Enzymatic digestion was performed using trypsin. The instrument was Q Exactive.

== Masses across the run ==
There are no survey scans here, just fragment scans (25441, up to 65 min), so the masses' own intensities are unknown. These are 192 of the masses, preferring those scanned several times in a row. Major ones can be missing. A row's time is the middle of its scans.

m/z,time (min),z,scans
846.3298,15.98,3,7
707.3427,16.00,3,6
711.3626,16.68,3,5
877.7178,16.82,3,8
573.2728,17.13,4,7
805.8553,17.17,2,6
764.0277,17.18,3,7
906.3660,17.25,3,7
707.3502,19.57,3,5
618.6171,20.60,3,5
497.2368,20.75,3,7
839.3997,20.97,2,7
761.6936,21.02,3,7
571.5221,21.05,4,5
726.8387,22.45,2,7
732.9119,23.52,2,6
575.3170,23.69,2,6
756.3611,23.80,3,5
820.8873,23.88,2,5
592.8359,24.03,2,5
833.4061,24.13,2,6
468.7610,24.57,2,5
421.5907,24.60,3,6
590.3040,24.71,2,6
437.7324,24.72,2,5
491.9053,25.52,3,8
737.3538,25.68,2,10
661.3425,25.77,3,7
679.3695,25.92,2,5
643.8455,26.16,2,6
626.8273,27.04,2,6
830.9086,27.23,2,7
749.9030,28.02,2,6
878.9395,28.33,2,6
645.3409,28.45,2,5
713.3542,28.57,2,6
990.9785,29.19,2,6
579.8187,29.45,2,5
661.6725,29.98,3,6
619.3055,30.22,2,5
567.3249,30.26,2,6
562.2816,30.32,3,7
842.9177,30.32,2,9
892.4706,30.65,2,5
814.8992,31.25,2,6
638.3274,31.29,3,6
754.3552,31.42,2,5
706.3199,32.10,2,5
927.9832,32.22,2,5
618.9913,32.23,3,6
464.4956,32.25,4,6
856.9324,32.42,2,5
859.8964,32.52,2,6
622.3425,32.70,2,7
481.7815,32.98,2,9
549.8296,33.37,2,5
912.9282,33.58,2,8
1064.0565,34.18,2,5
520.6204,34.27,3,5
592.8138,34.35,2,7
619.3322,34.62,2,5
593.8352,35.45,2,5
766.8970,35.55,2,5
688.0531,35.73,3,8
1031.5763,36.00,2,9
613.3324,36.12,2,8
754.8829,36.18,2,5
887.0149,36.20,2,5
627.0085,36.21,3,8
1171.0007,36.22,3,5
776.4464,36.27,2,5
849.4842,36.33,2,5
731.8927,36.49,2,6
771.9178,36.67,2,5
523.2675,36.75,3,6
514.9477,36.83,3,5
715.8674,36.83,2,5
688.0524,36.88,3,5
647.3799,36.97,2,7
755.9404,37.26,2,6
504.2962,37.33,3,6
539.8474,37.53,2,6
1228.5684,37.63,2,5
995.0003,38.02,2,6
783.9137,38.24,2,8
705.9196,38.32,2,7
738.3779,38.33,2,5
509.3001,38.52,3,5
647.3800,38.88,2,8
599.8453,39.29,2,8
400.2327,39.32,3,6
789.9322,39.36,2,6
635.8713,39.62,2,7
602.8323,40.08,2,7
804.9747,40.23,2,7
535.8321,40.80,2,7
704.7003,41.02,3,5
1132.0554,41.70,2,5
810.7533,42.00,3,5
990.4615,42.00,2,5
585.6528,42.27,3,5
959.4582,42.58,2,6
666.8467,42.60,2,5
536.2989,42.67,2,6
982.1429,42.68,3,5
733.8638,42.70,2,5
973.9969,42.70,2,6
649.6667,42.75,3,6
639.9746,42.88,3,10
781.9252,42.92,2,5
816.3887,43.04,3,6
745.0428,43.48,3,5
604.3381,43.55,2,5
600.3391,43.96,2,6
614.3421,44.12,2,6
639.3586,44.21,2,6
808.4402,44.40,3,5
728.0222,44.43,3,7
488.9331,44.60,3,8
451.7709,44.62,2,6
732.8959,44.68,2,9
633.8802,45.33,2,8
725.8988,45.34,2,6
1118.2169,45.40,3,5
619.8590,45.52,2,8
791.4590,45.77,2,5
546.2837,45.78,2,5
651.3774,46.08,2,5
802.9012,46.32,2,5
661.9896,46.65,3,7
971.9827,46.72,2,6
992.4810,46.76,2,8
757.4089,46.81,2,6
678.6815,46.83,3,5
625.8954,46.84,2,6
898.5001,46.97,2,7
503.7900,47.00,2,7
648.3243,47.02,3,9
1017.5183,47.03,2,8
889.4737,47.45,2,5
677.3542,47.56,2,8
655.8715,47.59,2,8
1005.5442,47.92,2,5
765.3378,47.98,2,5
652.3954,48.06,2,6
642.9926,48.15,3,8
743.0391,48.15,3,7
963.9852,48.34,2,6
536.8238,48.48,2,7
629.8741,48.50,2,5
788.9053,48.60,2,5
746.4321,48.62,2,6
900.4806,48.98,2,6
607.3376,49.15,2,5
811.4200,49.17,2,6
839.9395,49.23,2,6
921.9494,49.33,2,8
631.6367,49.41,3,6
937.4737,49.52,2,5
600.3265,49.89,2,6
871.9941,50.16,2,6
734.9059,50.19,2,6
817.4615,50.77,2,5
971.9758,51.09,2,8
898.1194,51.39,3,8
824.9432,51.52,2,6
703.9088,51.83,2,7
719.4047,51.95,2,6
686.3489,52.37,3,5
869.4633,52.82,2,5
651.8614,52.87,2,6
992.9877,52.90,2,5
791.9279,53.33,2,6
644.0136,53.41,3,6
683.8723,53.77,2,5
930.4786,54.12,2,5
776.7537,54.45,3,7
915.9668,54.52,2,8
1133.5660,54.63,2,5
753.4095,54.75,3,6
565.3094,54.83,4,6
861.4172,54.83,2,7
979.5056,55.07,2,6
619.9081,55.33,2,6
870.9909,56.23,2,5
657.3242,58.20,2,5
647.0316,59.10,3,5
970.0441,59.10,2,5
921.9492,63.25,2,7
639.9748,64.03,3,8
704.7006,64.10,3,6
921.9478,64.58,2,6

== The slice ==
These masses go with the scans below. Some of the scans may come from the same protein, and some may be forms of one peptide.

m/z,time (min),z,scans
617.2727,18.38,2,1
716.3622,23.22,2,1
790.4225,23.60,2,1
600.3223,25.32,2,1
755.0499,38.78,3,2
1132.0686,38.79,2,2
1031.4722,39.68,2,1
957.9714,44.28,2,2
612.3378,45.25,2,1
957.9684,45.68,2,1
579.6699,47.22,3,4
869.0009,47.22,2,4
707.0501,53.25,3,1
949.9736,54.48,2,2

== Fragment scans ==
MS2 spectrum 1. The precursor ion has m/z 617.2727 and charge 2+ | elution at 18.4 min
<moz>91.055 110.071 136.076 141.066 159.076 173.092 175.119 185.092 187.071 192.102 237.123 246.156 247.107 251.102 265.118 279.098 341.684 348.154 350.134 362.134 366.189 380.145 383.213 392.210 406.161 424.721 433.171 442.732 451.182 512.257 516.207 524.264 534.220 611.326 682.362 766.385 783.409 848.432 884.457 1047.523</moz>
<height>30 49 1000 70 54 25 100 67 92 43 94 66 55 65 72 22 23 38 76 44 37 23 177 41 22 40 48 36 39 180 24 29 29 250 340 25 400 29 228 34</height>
Ranking:
- YTADTADYTGR (confidence 35%)
Explained peaks:
175.12 y1
265.12 b2
451.18 b4
247.11 b2-H2O
433.17 b4-H2O
534.22 b5-H2O
237.12 a2
350.13 internal-ADY
362.13 internal-DYT-H2O
380.15 internal-DYT
136.08 imm(Y)

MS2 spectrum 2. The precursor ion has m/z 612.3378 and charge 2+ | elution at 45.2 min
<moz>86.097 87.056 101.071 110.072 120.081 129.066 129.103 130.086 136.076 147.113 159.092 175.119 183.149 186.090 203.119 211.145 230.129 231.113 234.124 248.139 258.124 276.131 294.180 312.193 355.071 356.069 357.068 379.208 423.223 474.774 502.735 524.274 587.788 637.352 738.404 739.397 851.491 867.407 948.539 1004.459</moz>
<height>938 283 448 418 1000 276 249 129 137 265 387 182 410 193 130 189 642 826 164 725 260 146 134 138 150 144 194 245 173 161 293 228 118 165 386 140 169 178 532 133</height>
Ranking:
- QFPLTLTFEK (confidence 99%)
Explained peaks:
147.11 y1
423.22 y3
524.27 y4
637.35 y5
738.40 y6
851.49 y7
948.54 y8
474.77 y8^2
276.13 b2
129.10 y1-H2O
130.09 y1-NH3
258.12 b2-H2O
101.07 a1
248.14 a2
183.15 internal-PL-CO
211.15 internal-PL
294.18 internal-PLT-H2O
312.19 internal-PLT
86.10 imm(L/I)
120.08 imm(F)

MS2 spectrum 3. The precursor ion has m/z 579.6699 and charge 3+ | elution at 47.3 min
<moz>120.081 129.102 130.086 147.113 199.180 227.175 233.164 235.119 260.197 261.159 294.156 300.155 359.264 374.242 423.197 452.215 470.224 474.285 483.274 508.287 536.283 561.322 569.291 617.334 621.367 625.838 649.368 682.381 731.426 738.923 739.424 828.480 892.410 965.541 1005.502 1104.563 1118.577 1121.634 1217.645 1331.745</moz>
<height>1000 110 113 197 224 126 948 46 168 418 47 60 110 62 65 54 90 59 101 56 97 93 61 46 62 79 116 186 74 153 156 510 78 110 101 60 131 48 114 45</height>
Ranking:
- FLLLEGVHPSAVDVLK (confidence 99%)
Explained peaks:
147.11 y1
260.20 y2
359.26 y3
731.43 y7
828.48 y8
965.54 y9
483.27 y9^2
1121.63 y11
561.32 y11^2
625.84 y12^2
682.38 y13^2
738.92 y14^2
261.16 b2
374.24 b3
129.10 y1-H2O
130.09 y1-NH3
233.16 a2
199.18 internal-LL-CO
227.18 internal-LL
235.12 internal-HP
294.16 internal-GVH
300.16 internal-LEG
423.20 internal-EGVH
470.22 internal-PSAVD
569.29 internal-PSAVDV
120.08 imm(F)
739.42 y14^2+i

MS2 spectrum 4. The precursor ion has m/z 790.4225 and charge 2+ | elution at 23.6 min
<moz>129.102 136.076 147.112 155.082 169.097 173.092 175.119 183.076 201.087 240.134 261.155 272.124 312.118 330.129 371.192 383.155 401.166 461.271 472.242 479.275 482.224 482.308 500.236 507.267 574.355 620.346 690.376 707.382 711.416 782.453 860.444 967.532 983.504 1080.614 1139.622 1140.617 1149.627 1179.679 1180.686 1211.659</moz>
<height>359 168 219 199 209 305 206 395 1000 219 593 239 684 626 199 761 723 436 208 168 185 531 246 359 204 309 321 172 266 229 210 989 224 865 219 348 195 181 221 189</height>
Ranking:
- EAEAVLGQAHITVNK (confidence 99%)
Explained peaks:
147.11 y1
261.16 y2
461.27 y4
574.36 y5
711.42 y6
782.45 y7
967.53 y9
1080.61 y10
1179.68 y11
201.09 b2
330.13 b3
401.17 b4
500.24 b5
129.10 y1-H2O
183.08 b2-H2O
312.12 b3-H2O
383.16 b4-H2O
482.22 b5-H2O
173.09 a2
472.24 a5
272.12 internal-AEA
371.19 internal-AEAV
1180.69 y11+i

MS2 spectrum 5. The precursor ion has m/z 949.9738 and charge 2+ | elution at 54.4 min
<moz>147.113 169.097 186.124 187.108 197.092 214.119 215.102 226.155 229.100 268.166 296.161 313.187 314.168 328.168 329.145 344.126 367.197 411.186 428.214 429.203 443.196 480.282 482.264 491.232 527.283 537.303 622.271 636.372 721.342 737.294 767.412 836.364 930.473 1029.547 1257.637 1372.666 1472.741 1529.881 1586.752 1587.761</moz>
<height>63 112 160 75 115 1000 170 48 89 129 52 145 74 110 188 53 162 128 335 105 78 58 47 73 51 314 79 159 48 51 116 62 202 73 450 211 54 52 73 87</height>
Ranking:
- VNVDVDPMVYMVGIGYK (confidence 99%)
Explained peaks:
147.11 y1
367.20 y3
480.28 y4
537.30 y5
636.37 y6
767.41 y7
930.47 y8
1029.55 y9
1257.64 y11
1372.67 y12
1586.75 y14
214.12 b2
313.19 b3
428.21 b4
527.28 b5
197.09 b2-NH3
296.16 b3-NH3
411.19 b4-NH3
186.12 a2
187.11 internal-VD-CO
215.10 internal-VD
229.10 internal-PM
328.17 internal-PMV
329.15 internal-NVD
344.13 internal-DPM
443.20 internal-VDPM
491.23 internal-PMVY
622.27 internal-PMVYM
721.34 internal-PMVYMV
1587.76 y14+i

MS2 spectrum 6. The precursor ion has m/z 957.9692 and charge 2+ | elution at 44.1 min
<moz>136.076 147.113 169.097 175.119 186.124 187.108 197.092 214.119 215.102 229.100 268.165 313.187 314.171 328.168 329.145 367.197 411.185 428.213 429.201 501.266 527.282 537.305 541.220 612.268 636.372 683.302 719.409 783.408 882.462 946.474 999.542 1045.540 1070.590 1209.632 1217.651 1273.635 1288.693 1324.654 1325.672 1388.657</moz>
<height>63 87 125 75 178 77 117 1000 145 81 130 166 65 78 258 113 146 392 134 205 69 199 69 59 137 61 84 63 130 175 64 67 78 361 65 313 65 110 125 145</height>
Against scan 5, this peptide measures about 15.99 Da heavier. The peaks in common include scan 5's b2, b3, b4, b5, y1, y3, y5 and y6. Moved by the same mass: scan 5's y7 to 783.41, y8 to 946.47, y9 to 1045.54, y11 to 1273.64, y12 to 1388.66.
Ranking:
- VNVDVDPMVYM[+15.9949]VGIGYK (confidence 99%)
Explained peaks:
147.11 y1
367.20 y3
537.31 y5
636.37 y6
783.41 y7
946.47 y8
1045.54 y9
1273.64 y11
1388.66 y12
214.12 b2
313.19 b3
428.21 b4
527.28 b5
719.41 y7-CH4SO
1209.63 y11-CH4SO
1324.65 y12-CH4SO
197.09 b2-NH3
411.19 b4-NH3
186.12 a2
187.11 internal-VD-CO
215.10 internal-VD
229.10 internal-PM
314.17 internal-VDV
328.17 internal-PMV
329.15 internal-NVD
429.20 internal-VDVD
136.08 imm(Y)

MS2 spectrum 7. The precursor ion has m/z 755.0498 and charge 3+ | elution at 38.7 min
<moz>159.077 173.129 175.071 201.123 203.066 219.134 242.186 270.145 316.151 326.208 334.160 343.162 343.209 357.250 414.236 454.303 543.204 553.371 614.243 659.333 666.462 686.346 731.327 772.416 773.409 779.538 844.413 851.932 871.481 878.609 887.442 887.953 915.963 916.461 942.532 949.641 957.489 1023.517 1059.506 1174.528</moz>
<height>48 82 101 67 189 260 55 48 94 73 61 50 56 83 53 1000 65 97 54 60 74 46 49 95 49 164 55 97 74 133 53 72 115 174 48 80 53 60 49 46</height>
Ranking:
- IKGDTGSLVAQYHFGQAGVDSL (confidence 99%)
Explained peaks:
219.13 y2
334.16 y3
242.19 b2
414.24 b4
659.33 b7
772.42 b8
871.48 b9
942.53 b10
851.93 b16^2
887.44 b17^2
915.96 b18^2
201.12 y2-H2O
316.15 y3-H2O
916.46 y18-H2O^2
343.16 internal-AGVD

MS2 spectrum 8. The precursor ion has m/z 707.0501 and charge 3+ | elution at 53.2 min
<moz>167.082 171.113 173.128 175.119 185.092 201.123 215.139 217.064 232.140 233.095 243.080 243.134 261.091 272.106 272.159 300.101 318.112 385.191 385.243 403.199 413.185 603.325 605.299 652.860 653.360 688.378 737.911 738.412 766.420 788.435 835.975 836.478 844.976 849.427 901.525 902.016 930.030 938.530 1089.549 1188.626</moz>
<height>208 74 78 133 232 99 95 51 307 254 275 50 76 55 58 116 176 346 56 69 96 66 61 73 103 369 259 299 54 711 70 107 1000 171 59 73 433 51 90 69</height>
Ranking:
- EMGILTVAVVTRPFPFEGR (confidence 99%)
Explained peaks:
175.12 y1
232.14 y2
605.30 y5
849.43 y7
603.33 y10^2
652.86 y11^2
688.38 y12^2
737.91 y13^2
788.44 y14^2
844.98 y15^2
901.53 y16^2
930.03 y17^2
261.09 b2
318.11 b3
1089.55 y9-NH3
1188.63 y10-NH3
835.98 y15-H2O^2
243.08 b2-H2O
300.10 b3-H2O
413.19 b4-H2O
233.10 a2
171.11 internal-GI
173.13 internal-TV-CO
201.12 internal-TV
215.14 internal-LT
272.16 internal-TVA
385.24 internal-GILT
653.36 y11^2+i
738.41 y13^2+i
836.48 y15-H2O^2+i

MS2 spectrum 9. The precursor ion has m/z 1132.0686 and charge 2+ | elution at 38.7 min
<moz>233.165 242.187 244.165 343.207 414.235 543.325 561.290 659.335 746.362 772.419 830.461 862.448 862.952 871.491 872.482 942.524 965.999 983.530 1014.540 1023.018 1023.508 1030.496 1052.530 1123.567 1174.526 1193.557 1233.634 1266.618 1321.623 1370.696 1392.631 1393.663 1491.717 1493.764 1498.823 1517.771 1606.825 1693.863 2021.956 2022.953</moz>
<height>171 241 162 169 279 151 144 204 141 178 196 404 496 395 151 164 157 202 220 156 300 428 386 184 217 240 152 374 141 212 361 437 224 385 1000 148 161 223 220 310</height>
Same neutral mass as scan 7, at another charge and at about the same time. Recurring here: scan 7's b2, b4, b7, b8, b9 and b10.
Ranking:
- IKGDTGSLVAQYHFGQAGVDSL (confidence 99%)
Explained peaks:
561.29 y6
746.36 y8
1030.50 y10
1193.56 y11
1321.62 y12
1392.63 y13
1491.72 y14
2021.96 y20
242.19 b2
414.24 b4
659.34 b7
772.42 b8
871.49 b9
942.52 b10
1233.63 b12
1370.70 b13
1517.77 b14
1023.02 b20^2
1123.57 precursor-NH3^2
2022.95 y20+i

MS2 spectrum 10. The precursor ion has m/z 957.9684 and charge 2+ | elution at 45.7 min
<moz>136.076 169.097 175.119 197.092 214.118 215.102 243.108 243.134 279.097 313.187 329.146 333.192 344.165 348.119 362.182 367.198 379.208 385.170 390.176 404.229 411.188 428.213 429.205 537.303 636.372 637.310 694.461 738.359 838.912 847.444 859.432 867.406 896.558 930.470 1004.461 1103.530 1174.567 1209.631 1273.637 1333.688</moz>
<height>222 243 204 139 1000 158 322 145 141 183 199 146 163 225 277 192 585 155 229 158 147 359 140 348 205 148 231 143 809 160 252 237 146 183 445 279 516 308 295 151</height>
Same precursor as scan 6, but 2 min later. A modification may sit on another residue here, which would move the fragments between the two sites. The peaks in common include scan 6's b2, b3, b4, y3, y5, y6 and y11.
Ranking:
- VNVDVDPM[+15.9949]VYMVGIGYK (confidence 95%)
Explained peaks:
367.20 y3
537.30 y5
636.37 y6
930.47 y8
1273.64 y11
214.12 b2
313.19 b3
428.21 b4
1209.63 y11-CH4SO
197.09 b2-NH3
411.19 b4-NH3
329.15 internal-NVD
344.17 internal-PM[+15.9949]V
136.08 imm(Y)

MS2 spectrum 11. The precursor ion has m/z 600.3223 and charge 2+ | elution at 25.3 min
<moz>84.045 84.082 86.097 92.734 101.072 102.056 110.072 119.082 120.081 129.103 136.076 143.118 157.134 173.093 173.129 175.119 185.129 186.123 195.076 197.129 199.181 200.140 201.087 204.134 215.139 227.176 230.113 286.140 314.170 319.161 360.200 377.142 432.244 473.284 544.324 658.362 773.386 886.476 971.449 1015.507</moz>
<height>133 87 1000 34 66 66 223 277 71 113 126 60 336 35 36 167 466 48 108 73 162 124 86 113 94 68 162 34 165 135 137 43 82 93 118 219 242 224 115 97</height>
Ranking:
- LAELDNAINAR (confidence 99%)
Explained peaks:
175.12 y1
360.20 y3
473.28 y4
544.32 y5
658.36 y6
773.39 y7
886.48 y8
1015.51 y9
185.13 b2
314.17 b3
157.13 a2
173.09 internal-AE-CO
201.09 internal-AE
84.05 imm(E-H2O)
86.10 imm(L/I)
102.06 imm(E)

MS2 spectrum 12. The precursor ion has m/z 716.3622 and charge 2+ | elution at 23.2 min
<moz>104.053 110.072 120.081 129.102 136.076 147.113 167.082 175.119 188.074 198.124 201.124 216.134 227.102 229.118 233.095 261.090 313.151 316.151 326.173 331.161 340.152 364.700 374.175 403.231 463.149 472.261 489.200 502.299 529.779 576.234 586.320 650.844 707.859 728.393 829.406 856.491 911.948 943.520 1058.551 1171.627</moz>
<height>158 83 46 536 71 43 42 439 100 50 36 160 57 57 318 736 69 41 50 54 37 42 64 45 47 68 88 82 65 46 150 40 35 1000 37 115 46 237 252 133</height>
Ranking:
- MEIDSKPEVLDR (confidence 99%)
Explained peaks:
175.12 y1
403.23 y3
502.30 y4
728.39 y6
364.70 y6^2
856.49 y7
943.52 y8
472.26 y8^2
1058.55 y9
529.78 y9^2
1171.63 y10
586.32 y10^2
650.84 y11^2
261.09 b2
374.18 b3
489.20 b4
576.23 b5
233.10 a2
198.12 internal-SK-H2O
201.12 internal-ID-CO
216.13 internal-SK
227.10 internal-PE
229.12 internal-ID
313.15 internal-DSK-H2O
316.15 internal-IDS
326.17 internal-PEV
331.16 internal-DSK
104.05 imm(M)

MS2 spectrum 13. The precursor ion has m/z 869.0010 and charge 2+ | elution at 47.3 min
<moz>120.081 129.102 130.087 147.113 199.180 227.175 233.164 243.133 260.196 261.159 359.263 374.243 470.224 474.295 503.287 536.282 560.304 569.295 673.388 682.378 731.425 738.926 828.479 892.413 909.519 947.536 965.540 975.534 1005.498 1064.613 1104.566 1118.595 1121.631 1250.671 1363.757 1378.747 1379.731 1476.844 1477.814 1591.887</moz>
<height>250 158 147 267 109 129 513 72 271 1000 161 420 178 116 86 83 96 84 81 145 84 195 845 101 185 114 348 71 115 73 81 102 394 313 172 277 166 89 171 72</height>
Same neutral mass as scan 3, in a different charge state and at about the same time. The peaks in common include scan 3's y2, y3, y7, y8, y9, y11, y13^2 and y14^2.
Ranking:
- FLLLEGVHPSAVDVLK (confidence 99%)
Explained peaks:
147.11 y1
260.20 y2
359.26 y3
474.30 y4
731.43 y7
828.48 y8
965.54 y9
1064.61 y10
1121.63 y11
1250.67 y12
1363.76 y13
682.38 y13^2
1476.84 y14
738.93 y14^2
261.16 b2
374.24 b3
673.39 b6
909.52 b8
1378.75 b13
1477.81 b14
129.10 y1-H2O
130.09 y1-NH3
947.54 y9-H2O
233.16 a2
199.18 internal-LL-CO
227.18 internal-LL
243.13 internal-LE
470.22 internal-PSAVD
569.30 internal-PSAVDV
120.08 imm(F)

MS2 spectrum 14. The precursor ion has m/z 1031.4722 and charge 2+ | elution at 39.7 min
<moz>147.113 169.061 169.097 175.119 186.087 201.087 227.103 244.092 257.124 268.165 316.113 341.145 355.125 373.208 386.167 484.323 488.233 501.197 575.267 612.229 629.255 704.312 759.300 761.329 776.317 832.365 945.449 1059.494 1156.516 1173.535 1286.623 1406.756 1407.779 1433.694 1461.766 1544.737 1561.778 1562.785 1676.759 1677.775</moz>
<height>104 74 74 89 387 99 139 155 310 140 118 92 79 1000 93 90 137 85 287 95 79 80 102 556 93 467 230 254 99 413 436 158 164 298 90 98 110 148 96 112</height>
Ranking:
- ANAEDQFLNNLAGESDPEK (confidence 99%)
Explained peaks:
147.11 y1
373.21 y3
488.23 y4
575.27 y5
704.31 y6
761.33 y7
832.37 y8
945.45 y9
1059.49 y10
1173.54 y11
1286.62 y12
1433.69 y13
1676.76 y15
186.09 b2
257.12 b3
386.17 b4
501.20 b5
629.26 b6
776.32 b7
1156.52 y11-NH3
1544.74 y14-NH3
169.06 b2-NH3
612.23 b6-NH3
759.30 b7-NH3
201.09 internal-AE
227.10 internal-PE
244.09 internal-DQ
316.11 internal-AED
1677.78 y15+i

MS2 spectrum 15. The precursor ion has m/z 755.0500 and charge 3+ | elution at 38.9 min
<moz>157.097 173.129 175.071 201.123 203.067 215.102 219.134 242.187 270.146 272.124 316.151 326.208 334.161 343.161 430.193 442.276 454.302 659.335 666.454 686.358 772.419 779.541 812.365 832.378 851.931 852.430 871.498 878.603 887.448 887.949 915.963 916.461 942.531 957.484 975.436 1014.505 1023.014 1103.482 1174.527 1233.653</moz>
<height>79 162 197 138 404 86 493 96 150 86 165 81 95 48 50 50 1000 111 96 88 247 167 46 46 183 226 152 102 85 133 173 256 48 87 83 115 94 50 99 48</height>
The same precursor as scan 7 and at about the same time. The peaks in common include that scan's b8, b9, b10, b16^2, b17^2, b18^2, y2 and y3.
Ranking:
- IKGDTGSLVAQYHFGQAGVDSL (confidence 99%)
Explained peaks:
219.13 y2
334.16 y3
242.19 b2
659.34 b7
772.42 b8
871.50 b9
942.53 b10
1233.65 b12
851.93 b16^2
887.45 b17^2
915.96 b18^2
1023.01 b20^2
201.12 y2-H2O
316.15 y3-H2O
916.46 y18-H2O^2
1014.51 b20-NH3^2
157.10 internal-GV
175.07 internal-DS-CO
203.07 internal-DS
215.10 internal-VD
272.12 internal-GVD
343.16 internal-AGVD
852.43 b16^2+i
887.95 b17^2+i

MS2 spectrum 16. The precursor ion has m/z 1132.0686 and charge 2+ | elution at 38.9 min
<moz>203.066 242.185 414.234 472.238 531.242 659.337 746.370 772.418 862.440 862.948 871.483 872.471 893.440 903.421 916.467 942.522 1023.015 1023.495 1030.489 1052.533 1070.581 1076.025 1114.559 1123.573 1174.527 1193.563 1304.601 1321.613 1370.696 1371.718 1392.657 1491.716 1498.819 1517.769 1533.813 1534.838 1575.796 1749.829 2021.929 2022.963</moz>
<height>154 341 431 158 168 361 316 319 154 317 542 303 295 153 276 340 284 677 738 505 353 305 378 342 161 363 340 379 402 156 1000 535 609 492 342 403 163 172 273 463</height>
Same precursor as scan 9 and at about the same time. Shared peaks include scan 9's b20^2, y8, y10, y11, y12, y13, y14 and y20.
Ranking:
- IKGDTGSLVAQYHFGQAGVDSL (confidence 99%)
Explained peaks:
746.37 y8
893.44 y9
1030.49 y10
1193.56 y11
1321.61 y12
1392.66 y13
1491.72 y14
2021.93 y20
242.19 b2
414.23 b4
659.34 b7
772.42 b8
871.48 b9
942.52 b10
1070.58 b11
1370.70 b13
1517.77 b14
1023.02 b20^2
472.24 y5-H2O
1304.60 y12-NH3
1123.57 precursor-NH3^2
203.07 internal-DS

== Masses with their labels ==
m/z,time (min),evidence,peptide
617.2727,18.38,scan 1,YTADTADYTGR (only a guess)
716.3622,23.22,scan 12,MEIDSKPEVLDR
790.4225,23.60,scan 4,EAEAVLGQAHITVNK
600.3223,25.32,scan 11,LAELDNAINAR
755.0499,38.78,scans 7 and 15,IKGDTGSLVAQYHFGQAGVDSL
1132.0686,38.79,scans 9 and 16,IKGDTGSLVAQYHFGQAGVDSL
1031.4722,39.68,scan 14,ANAEDQFLNNLAGESDPEK
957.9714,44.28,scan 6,VNVDVDPMVYM[+15.9949]VGIGYK
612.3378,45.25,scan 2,QFPLTLTFEK
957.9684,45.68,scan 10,VNVDVDPM[+15.9949]VYMVGIGYK
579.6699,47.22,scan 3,FLLLEGVHPSAVDVLK
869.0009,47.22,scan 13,FLLLEGVHPSAVDVLK
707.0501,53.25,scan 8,EMGILTVAVVTRPFPFEGR
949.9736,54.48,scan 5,VNVDVDPMVYMVGIGYK